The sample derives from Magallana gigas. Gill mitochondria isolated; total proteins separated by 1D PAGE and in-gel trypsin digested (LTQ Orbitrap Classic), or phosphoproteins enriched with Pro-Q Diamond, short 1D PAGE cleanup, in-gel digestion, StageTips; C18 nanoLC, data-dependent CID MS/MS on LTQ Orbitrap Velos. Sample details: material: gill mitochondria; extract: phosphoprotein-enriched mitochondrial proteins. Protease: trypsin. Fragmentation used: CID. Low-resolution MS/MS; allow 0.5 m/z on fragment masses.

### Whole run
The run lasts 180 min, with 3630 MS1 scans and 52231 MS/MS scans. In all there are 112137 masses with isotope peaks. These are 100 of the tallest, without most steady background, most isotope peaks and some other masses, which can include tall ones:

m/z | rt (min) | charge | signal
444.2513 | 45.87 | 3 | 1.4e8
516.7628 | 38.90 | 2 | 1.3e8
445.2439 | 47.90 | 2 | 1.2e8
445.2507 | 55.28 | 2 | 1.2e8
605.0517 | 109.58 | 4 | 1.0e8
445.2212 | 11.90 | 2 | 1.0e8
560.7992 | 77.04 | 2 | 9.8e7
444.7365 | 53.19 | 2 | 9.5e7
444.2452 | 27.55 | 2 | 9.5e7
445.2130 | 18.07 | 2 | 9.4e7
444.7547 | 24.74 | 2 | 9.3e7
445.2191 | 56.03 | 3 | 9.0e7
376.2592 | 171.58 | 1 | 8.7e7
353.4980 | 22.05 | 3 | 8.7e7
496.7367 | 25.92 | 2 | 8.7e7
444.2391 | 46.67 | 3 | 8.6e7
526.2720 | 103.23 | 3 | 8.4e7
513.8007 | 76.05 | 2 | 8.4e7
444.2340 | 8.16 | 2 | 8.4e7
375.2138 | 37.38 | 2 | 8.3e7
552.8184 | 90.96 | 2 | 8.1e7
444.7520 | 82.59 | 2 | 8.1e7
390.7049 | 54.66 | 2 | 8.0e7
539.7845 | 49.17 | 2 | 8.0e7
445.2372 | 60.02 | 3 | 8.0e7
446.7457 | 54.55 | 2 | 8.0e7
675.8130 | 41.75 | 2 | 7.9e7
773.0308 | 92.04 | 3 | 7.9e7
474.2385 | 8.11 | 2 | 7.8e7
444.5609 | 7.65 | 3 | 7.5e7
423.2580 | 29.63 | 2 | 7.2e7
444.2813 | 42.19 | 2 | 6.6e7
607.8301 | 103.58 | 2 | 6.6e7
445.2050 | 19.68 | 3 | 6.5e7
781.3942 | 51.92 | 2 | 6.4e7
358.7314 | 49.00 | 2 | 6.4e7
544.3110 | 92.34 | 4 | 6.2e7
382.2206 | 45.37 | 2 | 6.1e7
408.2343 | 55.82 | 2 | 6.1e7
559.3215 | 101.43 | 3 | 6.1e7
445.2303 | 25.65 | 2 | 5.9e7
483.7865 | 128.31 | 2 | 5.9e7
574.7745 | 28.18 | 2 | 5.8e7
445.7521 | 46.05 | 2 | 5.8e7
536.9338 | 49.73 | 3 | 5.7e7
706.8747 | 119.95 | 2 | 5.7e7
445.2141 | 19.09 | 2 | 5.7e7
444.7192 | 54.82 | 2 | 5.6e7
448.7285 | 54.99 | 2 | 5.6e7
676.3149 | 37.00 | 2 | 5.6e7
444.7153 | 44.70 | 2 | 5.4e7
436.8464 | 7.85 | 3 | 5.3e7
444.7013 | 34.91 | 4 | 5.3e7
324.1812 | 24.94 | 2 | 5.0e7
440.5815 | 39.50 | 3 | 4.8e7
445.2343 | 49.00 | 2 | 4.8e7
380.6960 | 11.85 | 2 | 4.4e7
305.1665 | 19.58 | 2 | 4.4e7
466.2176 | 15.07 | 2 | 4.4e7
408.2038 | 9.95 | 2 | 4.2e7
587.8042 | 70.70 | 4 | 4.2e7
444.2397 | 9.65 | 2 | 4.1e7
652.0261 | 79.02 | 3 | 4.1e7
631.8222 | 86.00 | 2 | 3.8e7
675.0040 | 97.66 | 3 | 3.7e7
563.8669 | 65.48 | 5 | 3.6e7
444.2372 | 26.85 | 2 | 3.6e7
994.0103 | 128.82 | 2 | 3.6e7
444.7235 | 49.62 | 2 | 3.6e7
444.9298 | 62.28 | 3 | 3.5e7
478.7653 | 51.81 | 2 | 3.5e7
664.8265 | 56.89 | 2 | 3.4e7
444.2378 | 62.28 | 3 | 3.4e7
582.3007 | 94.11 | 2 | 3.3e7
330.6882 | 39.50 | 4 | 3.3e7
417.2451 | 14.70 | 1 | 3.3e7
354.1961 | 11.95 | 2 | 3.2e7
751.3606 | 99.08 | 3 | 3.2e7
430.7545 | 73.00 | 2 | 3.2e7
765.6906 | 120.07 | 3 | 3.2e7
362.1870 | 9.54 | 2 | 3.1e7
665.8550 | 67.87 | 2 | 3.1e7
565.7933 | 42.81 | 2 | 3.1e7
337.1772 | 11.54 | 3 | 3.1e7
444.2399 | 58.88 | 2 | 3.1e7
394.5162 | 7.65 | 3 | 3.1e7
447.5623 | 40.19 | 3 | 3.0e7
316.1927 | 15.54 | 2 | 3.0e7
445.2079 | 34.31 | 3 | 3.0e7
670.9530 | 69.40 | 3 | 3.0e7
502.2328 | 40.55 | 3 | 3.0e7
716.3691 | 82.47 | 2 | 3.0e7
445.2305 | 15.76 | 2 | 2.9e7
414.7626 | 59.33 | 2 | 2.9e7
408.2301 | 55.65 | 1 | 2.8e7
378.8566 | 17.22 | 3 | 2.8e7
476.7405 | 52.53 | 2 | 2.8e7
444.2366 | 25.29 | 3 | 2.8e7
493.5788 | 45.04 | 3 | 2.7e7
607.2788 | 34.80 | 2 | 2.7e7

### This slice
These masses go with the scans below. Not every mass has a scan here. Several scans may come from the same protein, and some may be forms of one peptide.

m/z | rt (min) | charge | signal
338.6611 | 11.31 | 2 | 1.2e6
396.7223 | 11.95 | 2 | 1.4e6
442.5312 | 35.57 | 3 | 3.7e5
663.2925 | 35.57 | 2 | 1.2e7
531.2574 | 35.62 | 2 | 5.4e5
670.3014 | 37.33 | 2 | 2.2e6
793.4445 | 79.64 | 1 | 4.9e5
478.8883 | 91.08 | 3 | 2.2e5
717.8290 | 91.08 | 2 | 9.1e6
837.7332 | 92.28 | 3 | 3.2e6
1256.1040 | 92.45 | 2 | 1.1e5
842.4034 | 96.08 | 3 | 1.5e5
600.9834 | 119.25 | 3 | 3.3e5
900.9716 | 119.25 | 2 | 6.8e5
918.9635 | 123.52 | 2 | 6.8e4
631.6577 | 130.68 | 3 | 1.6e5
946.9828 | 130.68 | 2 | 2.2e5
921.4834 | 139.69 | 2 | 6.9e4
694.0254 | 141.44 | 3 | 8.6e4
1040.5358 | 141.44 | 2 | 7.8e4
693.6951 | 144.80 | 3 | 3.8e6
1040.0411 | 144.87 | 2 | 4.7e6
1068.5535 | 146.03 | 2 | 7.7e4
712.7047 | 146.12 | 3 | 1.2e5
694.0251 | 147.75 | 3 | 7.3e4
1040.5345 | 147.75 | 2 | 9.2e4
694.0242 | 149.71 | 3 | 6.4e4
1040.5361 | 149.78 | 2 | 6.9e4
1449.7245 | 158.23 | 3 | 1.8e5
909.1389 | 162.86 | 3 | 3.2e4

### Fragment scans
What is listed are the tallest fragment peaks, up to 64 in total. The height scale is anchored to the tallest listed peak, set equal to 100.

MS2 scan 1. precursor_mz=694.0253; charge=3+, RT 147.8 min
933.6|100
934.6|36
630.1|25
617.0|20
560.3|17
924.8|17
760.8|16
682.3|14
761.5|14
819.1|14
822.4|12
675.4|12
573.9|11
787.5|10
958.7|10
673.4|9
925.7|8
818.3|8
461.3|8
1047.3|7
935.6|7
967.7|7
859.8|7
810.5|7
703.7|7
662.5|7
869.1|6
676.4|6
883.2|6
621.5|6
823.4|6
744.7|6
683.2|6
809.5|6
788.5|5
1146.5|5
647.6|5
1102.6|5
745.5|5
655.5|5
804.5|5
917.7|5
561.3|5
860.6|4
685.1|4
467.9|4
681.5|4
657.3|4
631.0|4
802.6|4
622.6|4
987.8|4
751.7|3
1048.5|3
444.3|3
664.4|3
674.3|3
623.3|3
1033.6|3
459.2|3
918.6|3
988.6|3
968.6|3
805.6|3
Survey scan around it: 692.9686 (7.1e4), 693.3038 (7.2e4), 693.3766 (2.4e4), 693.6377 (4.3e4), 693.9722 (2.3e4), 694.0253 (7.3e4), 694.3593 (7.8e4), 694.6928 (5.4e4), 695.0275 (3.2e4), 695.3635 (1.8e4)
Peptide call: TLEDN(+0.98)TFPQVFNIVNTVK (0.90)
Assignments: 459.2 b4 | 461.3 y4 | 560.3 y5 | 561.3 y5+i | 573.9 b10²⁺ | 630.1 y11²⁺ | 673.4 y6 | 674.3 y6+i | 675.4 b6 | 676.4 b6+i | 760.8 b13²⁺ | 787.5 y7 | 788.5 y7+i | 822.4 b7 | 823.4 b7+i | 869.1 y15²⁺ | 933.6 y16²⁺ | 934.6 y8 | 935.6 y8+i | 958.7 b17-H2O²⁺ | 1033.6 y9 | 1146.5 b10

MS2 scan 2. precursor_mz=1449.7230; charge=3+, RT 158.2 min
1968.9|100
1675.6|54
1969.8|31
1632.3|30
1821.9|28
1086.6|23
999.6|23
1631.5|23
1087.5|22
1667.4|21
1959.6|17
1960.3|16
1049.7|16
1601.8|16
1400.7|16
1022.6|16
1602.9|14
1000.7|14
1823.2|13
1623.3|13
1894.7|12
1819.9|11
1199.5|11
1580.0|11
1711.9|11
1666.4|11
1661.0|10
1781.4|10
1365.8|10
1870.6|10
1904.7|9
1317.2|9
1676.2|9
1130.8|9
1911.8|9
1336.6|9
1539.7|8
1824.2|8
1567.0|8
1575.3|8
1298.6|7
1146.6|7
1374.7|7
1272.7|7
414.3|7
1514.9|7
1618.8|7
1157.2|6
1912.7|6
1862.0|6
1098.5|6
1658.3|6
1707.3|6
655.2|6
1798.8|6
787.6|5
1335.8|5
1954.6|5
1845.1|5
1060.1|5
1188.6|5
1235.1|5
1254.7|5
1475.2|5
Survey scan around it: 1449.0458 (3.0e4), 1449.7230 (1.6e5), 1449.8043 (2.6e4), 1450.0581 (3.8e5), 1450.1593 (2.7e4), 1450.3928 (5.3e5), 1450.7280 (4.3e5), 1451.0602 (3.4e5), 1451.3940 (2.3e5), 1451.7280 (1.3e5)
Peptide call: SAIRDPNPVVC(+71.04)LENEIMYGSPFEISDEALSPDFLIPIGK (0.35); something unlisted (0.65)
Assignments: 414.3 y4 | 787.6 y7 | 999.6 y9 | 1000.7 y9+i | 1049.7 b10 | 1086.6 y10 | 1130.8 b20²⁺ | 1199.5 y11 | 1254.7 y23-H2O²⁺ | 1317.2 b23²⁺ | 1336.6 b12 | 1514.9 y14 | 1580.0 b14 | 1601.8 y15 | 1602.9 y15+i | 1631.5 b29²⁺ | 1821.9 b16

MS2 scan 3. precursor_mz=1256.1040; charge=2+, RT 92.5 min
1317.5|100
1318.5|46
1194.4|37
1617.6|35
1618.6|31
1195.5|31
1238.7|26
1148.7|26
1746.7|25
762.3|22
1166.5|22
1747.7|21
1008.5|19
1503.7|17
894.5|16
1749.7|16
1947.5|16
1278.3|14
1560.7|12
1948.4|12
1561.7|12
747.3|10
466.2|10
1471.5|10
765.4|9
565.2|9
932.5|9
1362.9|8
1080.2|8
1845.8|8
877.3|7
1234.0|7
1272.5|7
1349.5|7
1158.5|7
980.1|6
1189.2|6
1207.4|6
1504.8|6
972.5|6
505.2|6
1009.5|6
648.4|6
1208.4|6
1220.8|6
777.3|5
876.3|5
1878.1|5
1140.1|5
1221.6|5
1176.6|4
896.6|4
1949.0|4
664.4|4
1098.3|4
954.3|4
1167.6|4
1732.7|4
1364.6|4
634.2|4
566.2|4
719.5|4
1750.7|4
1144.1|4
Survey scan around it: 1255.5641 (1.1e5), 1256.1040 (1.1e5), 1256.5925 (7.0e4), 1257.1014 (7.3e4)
Peptide call: TNHLVTVEGGWPQC(+57.02)GIGAEVC(+57.02)AR (0.90)
Assignments: 466.2 b4 | 505.2 y4 | 565.2 b5 | 566.2 b5+i | 634.2 y5 | 648.4 b6-H2O | 747.3 b7-H2O | 762.3 y7 | 765.4 b7 | 876.3 b8-H2O | 877.3 b8-NH3 | 894.5 b8 | 932.5 y9 | 1008.5 b10 | 1009.5 b10+i | 1080.2 y20²⁺ | 1148.7 y21²⁺ | 1166.5 a11 | 1176.6 b11-H2O | 1194.4 b11 | 1195.5 b11+i | 1317.5 y12 | 1318.5 y12+i | 1503.7 y13 | 1504.8 y13+i | 1560.7 y14 | 1617.6 y15 | 1618.6 y15+i | 1732.7 b16-NH3 | 1746.7 y16 | 1747.7 y16+i | 1749.7 b16 | 1750.7 b16+i | 1845.8 y17

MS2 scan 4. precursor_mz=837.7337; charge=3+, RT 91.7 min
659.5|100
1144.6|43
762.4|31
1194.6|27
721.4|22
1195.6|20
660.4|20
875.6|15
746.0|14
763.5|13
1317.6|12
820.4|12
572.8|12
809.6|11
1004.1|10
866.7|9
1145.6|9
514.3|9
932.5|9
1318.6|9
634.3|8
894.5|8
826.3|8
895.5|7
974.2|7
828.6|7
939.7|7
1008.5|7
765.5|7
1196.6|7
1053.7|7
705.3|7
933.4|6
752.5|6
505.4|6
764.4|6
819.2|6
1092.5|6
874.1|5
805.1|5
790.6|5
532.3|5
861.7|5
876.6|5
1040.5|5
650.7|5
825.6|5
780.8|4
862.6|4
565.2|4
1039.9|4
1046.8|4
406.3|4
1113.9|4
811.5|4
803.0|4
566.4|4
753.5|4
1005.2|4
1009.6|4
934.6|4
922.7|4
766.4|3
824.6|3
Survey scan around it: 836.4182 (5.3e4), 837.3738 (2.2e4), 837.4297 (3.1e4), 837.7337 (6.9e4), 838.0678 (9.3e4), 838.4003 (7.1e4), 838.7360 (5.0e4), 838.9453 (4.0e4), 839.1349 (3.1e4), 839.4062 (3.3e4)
The same neutral mass as scan 3, at another charge. The peaks in common include that scan's b7, b8, b10, b11, y5, y7, y9 and y12.
Peptide call: TNHLVTVEGGWPQC(+57.02)GIGAEVC(+57.02)AR (0.99)
Assignments: 406.3 y3 | 634.3 y5 | 659.5 y12²⁺ | 705.3 y6 | 752.5 y13²⁺ | 762.4 y7 | 763.5 y7+i | 765.5 b7 | 766.4 b7+i | 809.6 y15²⁺ | 866.7 b16-H2O²⁺ | 874.1 y16²⁺ | 875.6 b16²⁺ or y8 | 894.5 b8 | 932.5 y9 | 1004.1 b19²⁺ | 1008.5 b10 | 1009.6 b10+i | 1053.7 b20²⁺ | 1092.5 y10 | 1194.6 b11 | 1195.6 b11+i | 1317.6 y12 | 1318.6 y12+i

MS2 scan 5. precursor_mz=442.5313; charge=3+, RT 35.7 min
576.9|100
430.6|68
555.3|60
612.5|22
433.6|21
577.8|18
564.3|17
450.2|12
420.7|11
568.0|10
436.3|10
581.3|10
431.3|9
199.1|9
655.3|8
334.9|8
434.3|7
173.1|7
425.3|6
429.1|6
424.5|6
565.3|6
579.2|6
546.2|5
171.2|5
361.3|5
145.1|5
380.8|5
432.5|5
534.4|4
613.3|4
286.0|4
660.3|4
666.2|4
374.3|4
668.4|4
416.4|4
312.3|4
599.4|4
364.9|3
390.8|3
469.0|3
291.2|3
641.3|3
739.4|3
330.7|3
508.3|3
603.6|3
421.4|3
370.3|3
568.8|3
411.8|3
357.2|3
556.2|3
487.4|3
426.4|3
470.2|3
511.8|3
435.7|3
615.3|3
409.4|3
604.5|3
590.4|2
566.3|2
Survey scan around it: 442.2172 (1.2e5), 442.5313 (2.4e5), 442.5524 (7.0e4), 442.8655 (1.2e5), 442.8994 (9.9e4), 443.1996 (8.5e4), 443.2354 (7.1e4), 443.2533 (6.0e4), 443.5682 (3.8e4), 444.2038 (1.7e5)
Peptide call: VVSPYNSEDC(+57.02)R (0.99)
Assignments: 199.1 b2 | 450.2 y3 | 546.2 b5 | 555.3 y9-H2O²⁺ | 564.3 y9²⁺ | 579.2 y4 | 660.3 b6 | 666.2 y5

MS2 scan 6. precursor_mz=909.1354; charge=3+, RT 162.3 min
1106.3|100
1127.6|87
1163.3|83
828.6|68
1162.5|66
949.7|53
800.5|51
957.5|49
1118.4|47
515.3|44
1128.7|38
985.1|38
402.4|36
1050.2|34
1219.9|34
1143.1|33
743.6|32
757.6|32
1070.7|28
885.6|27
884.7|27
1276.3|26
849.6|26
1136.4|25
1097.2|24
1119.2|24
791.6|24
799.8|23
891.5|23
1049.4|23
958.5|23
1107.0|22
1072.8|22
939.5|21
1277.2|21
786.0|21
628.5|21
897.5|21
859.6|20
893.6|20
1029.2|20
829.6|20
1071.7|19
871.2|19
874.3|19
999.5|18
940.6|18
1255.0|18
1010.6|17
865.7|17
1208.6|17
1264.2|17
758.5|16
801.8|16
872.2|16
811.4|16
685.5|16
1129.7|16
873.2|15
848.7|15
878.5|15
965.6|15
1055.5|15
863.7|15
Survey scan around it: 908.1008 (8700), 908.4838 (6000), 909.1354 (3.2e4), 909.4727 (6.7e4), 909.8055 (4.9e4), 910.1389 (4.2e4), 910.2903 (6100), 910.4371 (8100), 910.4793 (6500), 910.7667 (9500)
Peptide call: YVGHC(+57.02)LEAANELAGIGIEAEIINLR (0.99)
Assignments: 402.4 y3 | 515.3 y4 | 628.5 y5 | 743.6 b14²⁺ | 757.6 y6 | 758.5 y6+i | 799.8 b15²⁺ | 811.4 y7-NH3 | 828.6 y7 or b16²⁺ | 859.6 b7 | 939.5 y8-H2O | 949.7 b18²⁺ | 957.5 y8 | 958.5 y8+i | 985.1 b19²⁺ | 1055.5 y20²⁺ | 1070.7 y9 | 1071.7 y9+i | 1106.3 b21²⁺ | 1127.6 y10 | 1128.7 y10+i | 1162.5 b22²⁺ | 1219.9 b23²⁺ | 1276.3 b24²⁺

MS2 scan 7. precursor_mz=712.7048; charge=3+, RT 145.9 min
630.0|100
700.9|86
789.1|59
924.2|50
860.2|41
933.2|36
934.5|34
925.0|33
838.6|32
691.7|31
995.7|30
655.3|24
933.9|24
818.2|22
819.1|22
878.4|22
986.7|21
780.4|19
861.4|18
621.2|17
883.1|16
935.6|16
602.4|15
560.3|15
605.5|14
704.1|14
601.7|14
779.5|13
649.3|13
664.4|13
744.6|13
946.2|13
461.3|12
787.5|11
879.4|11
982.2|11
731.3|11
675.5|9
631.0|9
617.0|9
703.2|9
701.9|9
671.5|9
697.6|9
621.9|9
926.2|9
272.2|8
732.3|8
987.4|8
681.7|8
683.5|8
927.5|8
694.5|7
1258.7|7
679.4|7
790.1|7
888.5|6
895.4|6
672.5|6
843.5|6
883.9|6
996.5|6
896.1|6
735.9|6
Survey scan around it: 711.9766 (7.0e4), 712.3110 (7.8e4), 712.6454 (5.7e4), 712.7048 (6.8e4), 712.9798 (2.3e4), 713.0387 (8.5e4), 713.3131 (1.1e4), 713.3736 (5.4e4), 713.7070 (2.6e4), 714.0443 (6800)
Peptide call: (+57.02)-TLEDNTFPQVFNIVNTVK (0.30); something unlisted (0.70)
Assignments: 272.2 b2 | 461.3 y4 | 560.3 y5 | 601.7 b10²⁺ | 630.0 y11²⁺ | 655.3 y6-H2O | 675.5 b11²⁺ | 694.5 y12-H2O²⁺ | 703.2 y12²⁺ or a6 | 731.3 b6 | 787.5 y7 | 789.1 b13²⁺ | 838.6 b14²⁺ | 878.4 b7 | 879.4 b7+i | 895.4 b15²⁺ | 933.2 y16²⁺ | 934.5 y8 | 935.6 y8+i | 946.2 b16²⁺ | 986.7 b17-H2O²⁺ | 995.7 b17²⁺ | 1258.7 y11

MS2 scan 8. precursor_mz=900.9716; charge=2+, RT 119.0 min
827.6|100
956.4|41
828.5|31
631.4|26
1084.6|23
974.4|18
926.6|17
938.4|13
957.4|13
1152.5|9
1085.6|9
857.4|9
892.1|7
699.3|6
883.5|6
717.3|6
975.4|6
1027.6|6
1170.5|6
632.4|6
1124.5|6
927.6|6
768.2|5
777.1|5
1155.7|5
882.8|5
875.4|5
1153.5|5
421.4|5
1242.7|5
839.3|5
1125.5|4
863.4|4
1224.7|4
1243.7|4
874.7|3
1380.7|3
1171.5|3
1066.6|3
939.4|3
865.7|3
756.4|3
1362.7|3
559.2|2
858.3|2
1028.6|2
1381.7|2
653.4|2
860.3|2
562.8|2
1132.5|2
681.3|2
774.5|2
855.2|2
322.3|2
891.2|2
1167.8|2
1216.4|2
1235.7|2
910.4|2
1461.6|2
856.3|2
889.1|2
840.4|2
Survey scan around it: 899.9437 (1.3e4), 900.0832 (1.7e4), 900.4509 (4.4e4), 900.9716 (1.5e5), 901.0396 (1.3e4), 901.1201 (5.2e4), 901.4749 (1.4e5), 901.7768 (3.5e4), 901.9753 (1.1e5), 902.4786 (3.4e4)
Peptide call: TFYM(+15.99)SAGTVPVPIVFR (0.99)
Assignments: 421.4 y3 | 559.2 b4 | 631.4 y5 | 632.4 y5+i | 699.3 b6-H2O | 717.3 b6 | 756.4 b7-H2O | 777.1 y14²⁺ | 827.6 y7 | 828.5 y7+i | 857.4 b8-H2O | 858.3 b8-H2O+i | 875.4 b8 | 892.1 precursor-H2O²⁺ | 926.6 y8 | 927.6 y8+i | 956.4 b9-H2O | 957.4 b9-H2O+i | 974.4 b9 | 975.4 b9+i | 1027.6 y9 | 1028.6 y9+i | 1066.6 y10-H2O | 1084.6 y10 | 1085.6 y10+i | 1152.5 b11-H2O | 1153.5 b11-H2O+i | 1155.7 y11 | 1170.5 b11 | 1171.5 b11+i | 1224.7 y12-H2O | 1242.7 y12 | 1243.7 y12+i | 1362.7 b13-H2O | 1380.7 b13 | 1381.7 b13+i

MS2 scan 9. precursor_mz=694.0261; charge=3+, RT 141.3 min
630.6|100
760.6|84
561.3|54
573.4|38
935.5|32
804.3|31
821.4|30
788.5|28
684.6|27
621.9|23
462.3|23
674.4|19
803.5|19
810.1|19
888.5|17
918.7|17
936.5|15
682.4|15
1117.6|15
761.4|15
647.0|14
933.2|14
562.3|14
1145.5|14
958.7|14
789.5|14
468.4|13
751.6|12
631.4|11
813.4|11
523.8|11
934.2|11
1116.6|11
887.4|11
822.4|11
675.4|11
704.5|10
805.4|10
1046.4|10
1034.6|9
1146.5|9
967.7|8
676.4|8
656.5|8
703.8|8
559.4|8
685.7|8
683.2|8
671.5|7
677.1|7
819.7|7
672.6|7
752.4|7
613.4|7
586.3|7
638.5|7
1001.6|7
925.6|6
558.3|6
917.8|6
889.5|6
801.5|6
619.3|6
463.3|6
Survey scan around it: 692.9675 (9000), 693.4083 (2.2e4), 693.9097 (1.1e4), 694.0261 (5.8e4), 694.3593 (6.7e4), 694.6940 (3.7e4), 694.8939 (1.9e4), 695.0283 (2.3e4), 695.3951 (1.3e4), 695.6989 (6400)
Peptide call: TLEDNTFPQVFNIVN(+0.98)TVK (0.95)
Assignments: 462.3 y4 | 463.3 y4+i | 468.4 y8²⁺ | 523.8 b9²⁺ | 561.3 y5 | 562.3 y5+i | 573.4 b10²⁺ | 630.6 y11²⁺ | 647.0 b11²⁺ | 674.4 y6 | 675.4 y6+i | 760.6 b13²⁺ | 788.5 y7 | 789.5 y7+i | 804.3 b7-NH3 | 805.4 b7-NH3+i | 810.1 b14²⁺ | 821.4 b7 | 822.4 b7+i | 935.5 y8 | 936.5 y8+i | 958.7 b17-H2O²⁺ | 967.7 b17²⁺ | 1034.6 y9 | 1046.4 b9 | 1145.5 b10 | 1146.5 b10+i

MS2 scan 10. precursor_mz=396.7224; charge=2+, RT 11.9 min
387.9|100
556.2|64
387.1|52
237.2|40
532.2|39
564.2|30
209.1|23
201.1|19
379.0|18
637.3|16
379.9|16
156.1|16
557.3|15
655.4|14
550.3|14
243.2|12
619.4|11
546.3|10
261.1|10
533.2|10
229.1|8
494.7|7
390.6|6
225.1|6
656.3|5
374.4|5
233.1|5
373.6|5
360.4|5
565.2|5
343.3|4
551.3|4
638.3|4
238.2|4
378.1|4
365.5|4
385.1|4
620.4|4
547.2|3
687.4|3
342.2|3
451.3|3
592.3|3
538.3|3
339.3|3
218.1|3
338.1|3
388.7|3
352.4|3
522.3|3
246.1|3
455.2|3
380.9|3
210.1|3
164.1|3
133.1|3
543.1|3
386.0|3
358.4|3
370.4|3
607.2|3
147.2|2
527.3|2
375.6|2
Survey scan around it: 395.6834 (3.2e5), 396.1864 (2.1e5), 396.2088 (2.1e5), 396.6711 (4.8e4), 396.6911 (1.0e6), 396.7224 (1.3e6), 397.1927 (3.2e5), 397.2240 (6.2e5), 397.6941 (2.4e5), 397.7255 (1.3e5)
Peptide call: HVTLVSH (0.99)
Assignments: 156.1 y1 | 209.1 a2 | 225.1 y2-H2O | 237.2 b2 | 243.2 y2 | 342.2 y3 | 387.9 precursor-H2O²⁺ | 451.3 b4 | 455.2 y4 | 522.3 a5 | 532.2 b5-H2O | 533.2 b5-H2O+i | 538.3 y5-H2O | 550.3 b5 | 551.3 b5+i | 556.2 y5 | 557.3 y5+i | 619.4 b6-H2O | 620.4 b6-H2O+i | 637.3 b6 | 638.3 b6+i | 655.4 y6 | 656.3 y6+i

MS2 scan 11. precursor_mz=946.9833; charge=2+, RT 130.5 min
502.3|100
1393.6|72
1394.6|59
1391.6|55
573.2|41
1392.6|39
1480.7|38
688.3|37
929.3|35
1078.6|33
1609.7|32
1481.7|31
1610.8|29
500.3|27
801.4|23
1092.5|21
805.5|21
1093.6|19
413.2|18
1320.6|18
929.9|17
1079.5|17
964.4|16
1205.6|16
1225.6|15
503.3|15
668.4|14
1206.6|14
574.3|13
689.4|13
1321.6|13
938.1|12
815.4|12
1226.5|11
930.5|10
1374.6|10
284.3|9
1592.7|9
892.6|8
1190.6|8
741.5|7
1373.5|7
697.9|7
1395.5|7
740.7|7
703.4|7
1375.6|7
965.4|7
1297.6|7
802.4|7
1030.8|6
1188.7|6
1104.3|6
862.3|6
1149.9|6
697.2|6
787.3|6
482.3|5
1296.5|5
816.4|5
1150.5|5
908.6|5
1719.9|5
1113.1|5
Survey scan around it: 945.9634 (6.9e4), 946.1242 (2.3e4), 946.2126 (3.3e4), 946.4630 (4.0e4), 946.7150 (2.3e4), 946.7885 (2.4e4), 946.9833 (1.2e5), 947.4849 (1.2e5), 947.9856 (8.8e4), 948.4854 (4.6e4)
Peptide call: (+57.02)-IIESPAFNYLDAPVMR (0.90)
Assignments: 284.3 b2 | 413.2 b3 | 482.3 b4-H2O | 500.3 b4 | 502.3 y4 | 503.3 y4+i | 573.2 y5 | 574.3 y5+i | 668.4 b6 | 688.3 y6 | 689.4 y6+i | 697.2 y12²⁺ | 740.7 y13²⁺ | 787.3 a7 | 801.4 y7 | 802.4 y7+i | 805.5 y14²⁺ | 815.4 b7 | 816.4 b7+i | 929.3 b8 | 938.1 precursor-H2O²⁺ | 964.4 y8 | 965.4 y8+i | 1078.6 y9 | 1079.5 y9+i | 1092.5 b9 | 1188.7 b10-NH3 | 1205.6 b10 | 1206.6 b10+i | 1225.6 y10 | 1226.5 y10+i | 1296.5 y11 | 1320.6 b11 | 1321.6 b11+i | 1373.5 b12-H2O | 1374.6 b12-NH3 | 1391.6 b12 | 1392.6 b12+i | 1393.6 y12 | 1394.6 y12+i | 1480.7 y13 | 1481.7 y13+i | 1592.7 y14-NH3 | 1609.7 y14 | 1610.8 y14+i

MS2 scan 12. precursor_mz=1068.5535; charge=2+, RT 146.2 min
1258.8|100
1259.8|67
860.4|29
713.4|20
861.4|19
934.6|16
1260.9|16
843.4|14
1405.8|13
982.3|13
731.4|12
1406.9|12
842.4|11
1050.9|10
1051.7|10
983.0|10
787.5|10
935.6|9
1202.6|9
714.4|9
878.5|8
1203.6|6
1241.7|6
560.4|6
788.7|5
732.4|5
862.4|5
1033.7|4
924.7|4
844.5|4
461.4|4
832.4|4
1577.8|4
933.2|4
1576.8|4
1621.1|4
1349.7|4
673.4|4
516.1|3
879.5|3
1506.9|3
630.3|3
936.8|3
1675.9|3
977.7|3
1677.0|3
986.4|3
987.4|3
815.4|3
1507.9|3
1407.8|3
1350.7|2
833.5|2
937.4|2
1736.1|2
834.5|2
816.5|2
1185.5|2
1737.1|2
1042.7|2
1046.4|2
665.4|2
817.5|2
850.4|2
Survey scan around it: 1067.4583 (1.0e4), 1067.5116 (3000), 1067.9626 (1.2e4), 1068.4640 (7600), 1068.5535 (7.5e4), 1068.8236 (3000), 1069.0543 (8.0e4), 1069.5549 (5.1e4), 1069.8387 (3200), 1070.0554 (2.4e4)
Against scan 1, this peptide measures about 56.04 Da heavier. Recurring here: that scan's y4, y5, y6, y7, y8, y9 and y16²⁺. Moved by the same mass: that scan's b6 to 731.4, b7 to 878.5, b10 to 1202.6.
Peptide call: (+57.02)-TLEDNTFPQVFNIVNTVK (0.70); something unlisted (0.30)
Assignments: 461.4 y4 | 516.1 b4 | 560.4 y5 | 630.3 b5 | 673.4 y6 | 713.4 b6-H2O | 731.4 b6 | 732.4 b6+i | 787.5 y7 | 788.7 y7+i | 850.4 a7 | 860.4 b7-H2O | 878.5 b7 | 879.5 b7+i | 933.2 y16²⁺ | 934.6 y8 | 935.6 y8+i | 1033.7 y9 | 1185.5 b10-NH3 | 1202.6 b10 | 1203.6 b10+i | 1241.7 y11-NH3 | 1258.8 y11 | 1259.8 y11+i | 1349.7 b11 | 1350.7 b11+i | 1405.8 y12 | 1406.9 y12+i | 1506.9 y13 | 1507.9 y13+i | 1576.8 b13 | 1577.8 b13+i | 1621.1 y14 | 1675.9 b14 | 1677.0 b14+i | 1736.1 y15 | 1737.1 y15+i

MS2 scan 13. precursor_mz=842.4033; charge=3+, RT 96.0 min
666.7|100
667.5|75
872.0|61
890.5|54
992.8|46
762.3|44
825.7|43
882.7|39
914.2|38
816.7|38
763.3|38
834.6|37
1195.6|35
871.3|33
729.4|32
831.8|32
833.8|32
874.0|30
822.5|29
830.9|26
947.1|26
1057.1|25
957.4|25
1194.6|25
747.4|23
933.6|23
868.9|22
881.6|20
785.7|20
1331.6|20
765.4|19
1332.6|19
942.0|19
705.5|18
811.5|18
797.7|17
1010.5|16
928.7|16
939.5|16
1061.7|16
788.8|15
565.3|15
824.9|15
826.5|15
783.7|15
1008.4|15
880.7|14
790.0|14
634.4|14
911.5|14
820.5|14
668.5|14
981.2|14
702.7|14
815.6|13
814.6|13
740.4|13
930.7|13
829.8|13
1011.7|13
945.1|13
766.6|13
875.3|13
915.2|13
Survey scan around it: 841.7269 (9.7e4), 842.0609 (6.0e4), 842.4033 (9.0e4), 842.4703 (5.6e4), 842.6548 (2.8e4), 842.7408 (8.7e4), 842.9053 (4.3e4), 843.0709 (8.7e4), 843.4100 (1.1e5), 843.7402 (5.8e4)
Against scan 3, the neutral mass is about 13.99 Da heavier. Shared peaks include that scan's b5, b7, b10, b11, y5 and y7. Shifted by that mass: that scan's y12 to 1331.6.
Peptide call: TNHLVTVEGGWPQC(+71.04)GIGAEVC(+57.02)AR (0.70); something unlisted (0.30)
Assignments: 565.3 b5 | 634.4 y5 | 666.7 y12²⁺ | 705.5 y6 | 747.4 b7-H2O | 762.3 y7 | 765.4 b7 | 797.7 b14²⁺ | 816.7 y15²⁺ | 825.7 b15²⁺ | 875.3 y8 | 882.7 b16²⁺ | 930.7 y17²⁺ | 981.2 y18²⁺ | 1008.4 b10 | 1194.6 b11 | 1331.6 y12 | 1332.6 y12+i

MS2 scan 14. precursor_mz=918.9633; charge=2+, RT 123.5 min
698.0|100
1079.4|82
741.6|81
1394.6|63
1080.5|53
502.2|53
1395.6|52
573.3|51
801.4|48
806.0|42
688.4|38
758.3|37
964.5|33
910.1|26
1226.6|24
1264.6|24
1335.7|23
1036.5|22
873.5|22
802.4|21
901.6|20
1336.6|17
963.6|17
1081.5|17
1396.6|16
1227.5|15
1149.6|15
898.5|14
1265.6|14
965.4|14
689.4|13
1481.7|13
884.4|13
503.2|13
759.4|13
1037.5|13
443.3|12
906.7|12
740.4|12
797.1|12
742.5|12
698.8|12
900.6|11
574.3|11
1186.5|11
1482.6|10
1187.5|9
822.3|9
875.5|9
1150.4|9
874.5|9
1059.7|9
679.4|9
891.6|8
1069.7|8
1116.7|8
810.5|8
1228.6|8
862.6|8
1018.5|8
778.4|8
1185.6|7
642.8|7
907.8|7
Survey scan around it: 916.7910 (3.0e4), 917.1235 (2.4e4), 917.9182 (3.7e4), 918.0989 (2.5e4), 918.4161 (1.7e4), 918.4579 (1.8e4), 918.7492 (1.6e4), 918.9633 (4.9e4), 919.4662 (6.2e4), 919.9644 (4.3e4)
Against scan 11, the neutral mass is about 56.04 Da lighter. Recurring here: scan 11's y4, y5, y6, y7, y8 and y14²⁺. Shifted by that mass: that scan's b8 to 873.5, b9 to 1036.5, b10 to 1149.6, b11 to 1264.6, b12 to 1335.7.
Peptide call: IIESPAFN(+0.98)YLDAPVMR (0.99)
Assignments: 443.3 b4 | 502.2 y4 | 503.2 y4+i | 573.3 y5 | 574.3 y5+i | 688.4 y6 | 689.4 y6+i | 698.0 y12²⁺ | 740.4 b7-H2O | 741.6 y13²⁺ | 758.3 b7 | 759.4 b7+i | 801.4 y7 | 802.4 y7+i | 806.0 y14²⁺ | 862.6 y15²⁺ | 873.5 b8 | 874.5 b8+i | 910.1 precursor-H2O²⁺ | 964.5 y8 | 965.4 y8+i | 1018.5 b9-H2O | 1036.5 b9 | 1037.5 b9+i | 1079.4 y9 | 1080.5 y9+i | 1149.6 b10 | 1150.4 b10+i | 1226.6 y10 | 1227.5 y10+i | 1264.6 b11 | 1265.6 b11+i | 1335.7 b12 | 1336.6 b12+i | 1394.6 y12 | 1395.6 y12+i | 1481.7 y13 | 1482.6 y13+i

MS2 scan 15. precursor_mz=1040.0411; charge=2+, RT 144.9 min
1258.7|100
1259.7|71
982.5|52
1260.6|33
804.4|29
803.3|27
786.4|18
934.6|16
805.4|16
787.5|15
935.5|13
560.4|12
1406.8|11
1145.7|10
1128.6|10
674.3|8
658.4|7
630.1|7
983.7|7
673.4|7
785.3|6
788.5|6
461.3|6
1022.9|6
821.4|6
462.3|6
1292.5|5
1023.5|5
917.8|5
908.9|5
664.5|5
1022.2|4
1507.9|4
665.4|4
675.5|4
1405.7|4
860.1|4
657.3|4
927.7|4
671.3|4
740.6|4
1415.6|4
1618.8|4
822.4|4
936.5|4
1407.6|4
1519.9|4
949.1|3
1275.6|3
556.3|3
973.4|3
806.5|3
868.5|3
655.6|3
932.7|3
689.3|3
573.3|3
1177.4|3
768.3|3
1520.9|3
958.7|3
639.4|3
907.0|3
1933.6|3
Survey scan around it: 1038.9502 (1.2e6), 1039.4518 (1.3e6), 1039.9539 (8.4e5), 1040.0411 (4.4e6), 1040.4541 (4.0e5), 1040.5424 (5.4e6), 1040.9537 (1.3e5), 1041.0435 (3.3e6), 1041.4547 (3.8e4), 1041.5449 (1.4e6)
Against scan 1, this peptide measures about 0.99 Da lighter. The peaks in common include that scan's y4, y5, y6, y7, y8 and y11²⁺.
Peptide call: TLEDNTFPQVFNIVNTVK (0.99)
Assignments: 461.3 y4 | 556.3 b5-NH3 | 560.4 y5 | 573.3 b5 | 630.1 y11²⁺ | 657.3 b6-NH3 | 673.4 y6 | 674.3 b6 | 675.5 b6+i | 787.5 y7 | 788.5 y7+i | 803.3 b7-H2O | 804.4 b7-NH3 | 805.4 b7-NH3+i | 821.4 b7 | 822.4 b7+i | 868.5 y15²⁺ | 934.6 y8 | 1128.6 b10-NH3 | 1145.7 b10 | 1258.7 y11 | 1259.7 y11+i | 1275.6 b11-NH3 | 1405.7 y12 | 1406.8 b12 | 1407.6 b12+i | 1519.9 b13 | 1520.9 b13+i | 1618.8 b14

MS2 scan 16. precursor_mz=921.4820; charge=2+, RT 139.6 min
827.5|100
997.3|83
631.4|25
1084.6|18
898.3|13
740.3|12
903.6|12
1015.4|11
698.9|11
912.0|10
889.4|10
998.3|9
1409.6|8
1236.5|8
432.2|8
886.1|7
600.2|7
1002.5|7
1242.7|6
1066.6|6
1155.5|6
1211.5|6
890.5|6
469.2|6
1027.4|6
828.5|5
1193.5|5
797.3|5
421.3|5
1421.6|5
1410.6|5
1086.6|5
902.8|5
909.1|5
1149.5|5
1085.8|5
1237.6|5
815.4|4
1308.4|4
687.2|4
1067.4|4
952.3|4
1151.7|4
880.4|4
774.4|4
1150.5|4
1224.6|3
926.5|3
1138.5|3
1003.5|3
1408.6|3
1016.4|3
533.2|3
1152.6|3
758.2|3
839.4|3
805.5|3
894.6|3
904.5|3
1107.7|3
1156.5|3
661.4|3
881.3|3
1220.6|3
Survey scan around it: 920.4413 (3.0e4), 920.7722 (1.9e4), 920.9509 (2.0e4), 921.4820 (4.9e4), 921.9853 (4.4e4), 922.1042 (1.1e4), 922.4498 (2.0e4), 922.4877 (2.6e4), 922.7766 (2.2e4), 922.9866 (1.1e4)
Against scan 8, this peptide measures about 41.02 Da heavier. Recurring here: that scan's y3, y5, y7, y8, y10, y11 and y12. Shifted by that mass: that scan's b4 to 600.2, b6 to 758.2, b9 to 1015.4, b11 to 1211.5, b13 to 1421.6.
Peptide call: (+57.02)-TFYMSAGTVPVPIVFR (0.70); something unlisted (0.30)
Assignments: 421.3 y3 | 469.2 b3 | 600.2 b4 | 631.4 y5 | 687.2 b5 | 740.3 b6-H2O | 758.2 b6 | 797.3 b7-H2O | 815.4 b7 | 827.5 y7 | 828.5 y7+i | 898.3 b8-H2O | 926.5 y8 | 997.3 b9-H2O | 998.3 b9-H2O+i | 1015.4 b9 | 1016.4 b9+i | 1066.6 y10-H2O | 1067.4 y10-H2O+i | 1084.6 y10 | 1138.5 y11-NH3 | 1155.5 y11 | 1156.5 y11+i | 1193.5 b11-H2O | 1211.5 b11 | 1224.6 y12-H2O | 1242.7 y12 | 1421.6 b13

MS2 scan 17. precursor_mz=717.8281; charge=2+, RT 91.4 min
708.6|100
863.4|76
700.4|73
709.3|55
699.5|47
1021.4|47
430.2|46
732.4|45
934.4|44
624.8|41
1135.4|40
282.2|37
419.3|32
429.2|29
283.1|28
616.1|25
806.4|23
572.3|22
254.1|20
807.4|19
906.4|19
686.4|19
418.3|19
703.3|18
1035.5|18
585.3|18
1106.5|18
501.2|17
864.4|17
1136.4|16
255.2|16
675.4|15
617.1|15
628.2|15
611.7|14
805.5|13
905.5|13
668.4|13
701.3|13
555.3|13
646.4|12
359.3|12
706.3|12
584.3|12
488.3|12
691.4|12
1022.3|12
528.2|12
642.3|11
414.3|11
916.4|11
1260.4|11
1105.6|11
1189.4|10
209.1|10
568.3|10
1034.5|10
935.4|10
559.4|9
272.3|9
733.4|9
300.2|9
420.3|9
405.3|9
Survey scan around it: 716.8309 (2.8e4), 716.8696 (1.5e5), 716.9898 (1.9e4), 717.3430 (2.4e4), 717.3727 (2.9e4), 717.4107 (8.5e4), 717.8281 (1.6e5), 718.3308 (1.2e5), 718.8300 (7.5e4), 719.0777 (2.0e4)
Peptide call: DALNSAMDEELAR (0.99)
Assignments: 282.2 b3-H2O | 300.2 b3 | 359.3 y3 | 414.3 b4 | 488.3 y4 | 501.2 b5 | 555.3 b6-NH3 | 568.3 y10²⁺ | 572.3 b6 | 624.8 y11²⁺ | 703.3 b7 | 708.6 precursor-H2O²⁺ | 732.4 y6 | 733.4 y6+i | 863.4 y7 | 864.4 y7+i | 916.4 y8-H2O | 934.4 y8 | 935.4 y8+i | 1021.4 y9 | 1022.3 y9+i | 1135.4 y10 | 1136.4 y10+i | 1189.4 b11 | 1260.4 b12

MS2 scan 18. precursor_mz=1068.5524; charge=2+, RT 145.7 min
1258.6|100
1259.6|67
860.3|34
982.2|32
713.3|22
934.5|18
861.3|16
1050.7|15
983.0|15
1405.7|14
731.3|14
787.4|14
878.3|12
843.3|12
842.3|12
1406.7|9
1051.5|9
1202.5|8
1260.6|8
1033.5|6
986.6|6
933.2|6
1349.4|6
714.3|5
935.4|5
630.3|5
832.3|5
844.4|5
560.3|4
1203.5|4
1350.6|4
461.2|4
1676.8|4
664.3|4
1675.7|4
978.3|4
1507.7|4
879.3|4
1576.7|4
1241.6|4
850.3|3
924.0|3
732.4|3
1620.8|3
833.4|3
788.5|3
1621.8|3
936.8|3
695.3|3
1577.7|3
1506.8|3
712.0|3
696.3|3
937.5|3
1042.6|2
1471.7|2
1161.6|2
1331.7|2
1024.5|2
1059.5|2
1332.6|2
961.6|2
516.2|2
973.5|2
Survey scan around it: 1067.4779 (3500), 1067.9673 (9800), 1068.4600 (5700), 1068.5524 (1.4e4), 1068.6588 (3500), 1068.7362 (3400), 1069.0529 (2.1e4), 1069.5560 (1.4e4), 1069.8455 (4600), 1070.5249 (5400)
Relative to scan 15, this peptide measures about 57.02 Da heavier. The peaks in common include scan 15's y4, y5, y7, y8, y11 and y12. Moved by the same mass: scan 15's b5 to 630.3, b6 to 731.3, b7 to 878.3, b10 to 1202.5, b13 to 1576.7.
Peptide call: (+57.02)-TLEDNTFPQVFNIVNTVK (0.70); something unlisted (0.30)
Assignments: 461.2 y4 | 516.2 b4 | 560.3 y5 | 630.3 b5 | 713.3 b6-H2O | 731.3 b6 | 732.4 b6+i | 787.4 y7 | 788.5 y7+i | 850.3 a7 | 860.3 b7-H2O | 878.3 b7 | 879.3 b7+i | 934.5 y8 | 935.4 y8+i | 1033.5 y9 | 1059.5 precursor-H2O²⁺ | 1161.6 y10 | 1202.5 b10 | 1203.5 b10+i | 1241.6 y11-NH3 | 1258.6 y11 | 1259.6 y11+i | 1331.7 b11-H2O | 1405.7 y12 | 1406.7 y12+i | 1506.8 y13 | 1576.7 b13 | 1577.7 b13+i | 1620.8 y14 | 1621.8 y14+i | 1675.7 b14 | 1676.8 b14+i

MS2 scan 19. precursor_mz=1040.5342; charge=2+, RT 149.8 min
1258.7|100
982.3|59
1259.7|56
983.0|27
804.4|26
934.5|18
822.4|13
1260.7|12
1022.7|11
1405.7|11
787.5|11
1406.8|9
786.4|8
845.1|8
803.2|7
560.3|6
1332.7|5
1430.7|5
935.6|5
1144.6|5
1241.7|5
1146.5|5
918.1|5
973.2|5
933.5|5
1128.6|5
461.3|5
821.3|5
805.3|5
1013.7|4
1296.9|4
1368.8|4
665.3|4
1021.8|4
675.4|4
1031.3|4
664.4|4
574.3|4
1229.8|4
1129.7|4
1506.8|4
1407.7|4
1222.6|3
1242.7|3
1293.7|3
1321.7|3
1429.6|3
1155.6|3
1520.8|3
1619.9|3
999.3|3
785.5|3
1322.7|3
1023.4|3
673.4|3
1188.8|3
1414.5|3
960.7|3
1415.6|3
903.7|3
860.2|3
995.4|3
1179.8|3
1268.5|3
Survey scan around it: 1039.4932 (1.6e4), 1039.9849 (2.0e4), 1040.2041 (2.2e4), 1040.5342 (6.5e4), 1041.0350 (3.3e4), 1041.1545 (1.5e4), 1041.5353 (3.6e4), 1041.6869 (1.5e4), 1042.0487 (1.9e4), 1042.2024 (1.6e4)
Same neutral mass as scan 1, in a different charge state, but 2 min later. Shared peaks include scan 1's b7, b10, y4, y5, y6, y7, y8 and y16²⁺.
Peptide call: TLEDN(+0.98)TFPQVFNIVNTVK (0.98)
Assignments: 461.3 y4 | 560.3 y5 | 574.3 b5 | 673.4 y6 | 675.4 b6 | 787.5 y7 | 804.4 b7-H2O | 822.4 b7 | 933.5 y16²⁺ | 934.5 y8 | 935.6 y8+i | 1128.6 b10-H2O | 1129.7 b10-H2O+i | 1144.6 y10-NH3 | 1146.5 b10 | 1241.7 y11-NH3 | 1242.7 y11-NH3+i | 1258.7 y11 | 1259.7 y11+i | 1405.7 y12 | 1406.8 y12+i | 1506.8 y13 | 1520.8 b13 | 1619.9 b14

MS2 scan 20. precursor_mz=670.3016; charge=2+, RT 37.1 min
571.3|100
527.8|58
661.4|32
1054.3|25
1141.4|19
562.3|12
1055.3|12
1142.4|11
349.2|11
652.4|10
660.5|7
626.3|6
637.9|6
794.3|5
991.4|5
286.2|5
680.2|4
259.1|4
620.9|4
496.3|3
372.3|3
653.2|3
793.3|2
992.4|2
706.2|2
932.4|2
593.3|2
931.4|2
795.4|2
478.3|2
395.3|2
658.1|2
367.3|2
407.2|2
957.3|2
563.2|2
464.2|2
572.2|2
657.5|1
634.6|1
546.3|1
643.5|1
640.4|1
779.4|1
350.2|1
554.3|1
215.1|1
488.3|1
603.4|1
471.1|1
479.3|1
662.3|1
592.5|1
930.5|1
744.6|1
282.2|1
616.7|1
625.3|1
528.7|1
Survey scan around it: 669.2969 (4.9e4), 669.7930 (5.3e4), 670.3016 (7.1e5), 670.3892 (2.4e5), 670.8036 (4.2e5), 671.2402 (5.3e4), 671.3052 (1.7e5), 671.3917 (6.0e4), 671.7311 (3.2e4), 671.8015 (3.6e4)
Compared with scan 5, the neutral mass is about 14.02 Da heavier. Recurring here: scan 5's b6. Shifted by that mass, divided by the ion's charge: scan 5's y4 to 593.3, y5 to 680.2, y9²⁺ to 571.3.
Peptide call: VVSPYNSEDC(+71.04)R (0.75); something unlisted (0.25)
Assignments: 286.2 b3 | 349.2 y2 | 350.2 y2+i | 527.8 y8²⁺ | 562.3 y9-H2O²⁺ | 571.3 y9²⁺ | 593.3 y4 | 620.9 y10²⁺ | 660.5 b6 | 661.4 precursor-H2O²⁺ | 680.2 y5 | 794.3 y6 | 795.4 y6+i | 991.4 b9 | 992.4 b9+i | 1054.3 y8 | 1055.3 y8+i | 1141.4 y9 | 1142.4 y9+i

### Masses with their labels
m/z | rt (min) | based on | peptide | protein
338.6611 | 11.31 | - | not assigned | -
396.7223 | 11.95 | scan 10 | HVTLVSH | Pyruvate dehydrogenase E1 component subunit beta (A0A8W8LUK7)
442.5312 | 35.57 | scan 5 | VVSPYNSEDC(+57.02)R | Pyruvate dehydrogenase E1 component subunit beta (A0A8W8LUK7)
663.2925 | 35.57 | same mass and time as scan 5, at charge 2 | VVSPYNSEDC(+57.02)R | Pyruvate dehydrogenase E1 component subunit beta (A0A8W8LUK7)
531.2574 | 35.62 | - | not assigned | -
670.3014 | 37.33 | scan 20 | VVSPYNSEDC(+71.04)R (uncertain) | Pyruvate dehydrogenase E1 component subunit beta (A0A8W8LUK7), if the peptide is right
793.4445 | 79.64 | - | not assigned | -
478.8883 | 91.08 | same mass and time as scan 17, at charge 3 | DALNSAMDEELAR | Pyruvate dehydrogenase E1 component subunit beta (A0A8W8LUK7)
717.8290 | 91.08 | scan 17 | DALNSAMDEELAR | Pyruvate dehydrogenase E1 component subunit beta (A0A8W8LUK7)
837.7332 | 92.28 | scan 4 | TNHLVTVEGGWPQC(+57.02)GIGAEVC(+57.02)AR | Pyruvate dehydrogenase E1 component subunit beta (A0A8W8LUK7)
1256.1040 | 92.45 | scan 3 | TNHLVTVEGGWPQC(+57.02)GIGAEVC(+57.02)AR | Pyruvate dehydrogenase E1 component subunit beta (A0A8W8LUK7)
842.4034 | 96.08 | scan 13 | TNHLVTVEGGWPQC(+71.04)GIGAEVC(+57.02)AR (uncertain) | Pyruvate dehydrogenase E1 component subunit beta (A0A8W8LUK7), if the peptide is right
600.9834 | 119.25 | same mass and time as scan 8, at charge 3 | TFYM(+15.99)SAGTVPVPIVFR | Pyruvate dehydrogenase E1 component subunit beta (A0A8W8LUK7)
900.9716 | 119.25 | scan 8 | TFYM(+15.99)SAGTVPVPIVFR | Pyruvate dehydrogenase E1 component subunit beta (A0A8W8LUK7)
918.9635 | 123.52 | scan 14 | IIESPAFN(+0.98)YLDAPVMR | Pyruvate dehydrogenase E1 component subunit beta (A0A8W8LUK7)
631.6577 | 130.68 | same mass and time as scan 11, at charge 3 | (+57.02)-IIESPAFNYLDAPVMR | Pyruvate dehydrogenase E1 component subunit beta (A0A8W8LUK7)
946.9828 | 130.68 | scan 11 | (+57.02)-IIESPAFNYLDAPVMR | Pyruvate dehydrogenase E1 component subunit beta (A0A8W8LUK7)
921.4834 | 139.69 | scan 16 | (+57.02)-TFYMSAGTVPVPIVFR (uncertain) | Pyruvate dehydrogenase E1 component subunit beta (A0A8W8LUK7), if the peptide is right
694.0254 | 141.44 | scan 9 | TLEDNTFPQVFNIVN(+0.98)TVK | Pyruvate dehydrogenase E1 component subunit beta (A0A8W8LUK7)
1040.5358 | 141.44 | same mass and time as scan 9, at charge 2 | TLEDNTFPQVFNIVN(+0.98)TVK | Pyruvate dehydrogenase E1 component subunit beta (A0A8W8LUK7)
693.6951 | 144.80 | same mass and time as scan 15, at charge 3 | TLEDNTFPQVFNIVNTVK | Pyruvate dehydrogenase E1 component subunit beta (A0A8W8LUK7)
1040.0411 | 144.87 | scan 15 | TLEDNTFPQVFNIVNTVK | Pyruvate dehydrogenase E1 component subunit beta (A0A8W8LUK7)
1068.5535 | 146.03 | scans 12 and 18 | (+57.02)-TLEDNTFPQVFNIVNTVK (uncertain) | Pyruvate dehydrogenase E1 component subunit beta (A0A8W8LUK7), if the peptide is right
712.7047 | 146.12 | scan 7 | (+57.02)-TLEDNTFPQVFNIVNTVK (only a guess) | Pyruvate dehydrogenase E1 component subunit beta (A0A8W8LUK7), if the peptide is right
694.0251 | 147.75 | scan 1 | TLEDN(+0.98)TFPQVFNIVNTVK | Pyruvate dehydrogenase E1 component subunit beta (A0A8W8LUK7)
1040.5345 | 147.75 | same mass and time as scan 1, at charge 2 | TLEDN(+0.98)TFPQVFNIVNTVK | Pyruvate dehydrogenase E1 component subunit beta (A0A8W8LUK7)
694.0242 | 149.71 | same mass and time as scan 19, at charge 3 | TLEDN(+0.98)TFPQVFNIVNTVK | Pyruvate dehydrogenase E1 component subunit beta (A0A8W8LUK7)
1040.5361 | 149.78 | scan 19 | TLEDN(+0.98)TFPQVFNIVNTVK | Pyruvate dehydrogenase E1 component subunit beta (A0A8W8LUK7)
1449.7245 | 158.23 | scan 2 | SAIRDPNPVVC(+71.04)LENEIMYGSPFEISDEALSPDFLIPIGK (only a guess) | Pyruvate dehydrogenase E1 component subunit beta (A0A8W8LUK7), if the peptide is right
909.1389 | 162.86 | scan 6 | YVGHC(+57.02)LEAANELAGIGIEAEIINLR | Pyruvate dehydrogenase E1 component subunit beta (A0A8W8LUK7)

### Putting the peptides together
- Scans 1, 3, 4, 5, 6, 8, 9, 10, 11, 14, 15, 17 and 19: 8 peptides of Pyruvate dehydrogenase E1 component subunit beta (A0A8W8LUK7, Magallana gigas). These scans cover residues 44-56, 137-152, 181-191, 243-249, 252-276, 293-331 and 344-361 of its 367 residues. Scans 2, 7, 12, 13, 16, 18 and 20 may belong here too.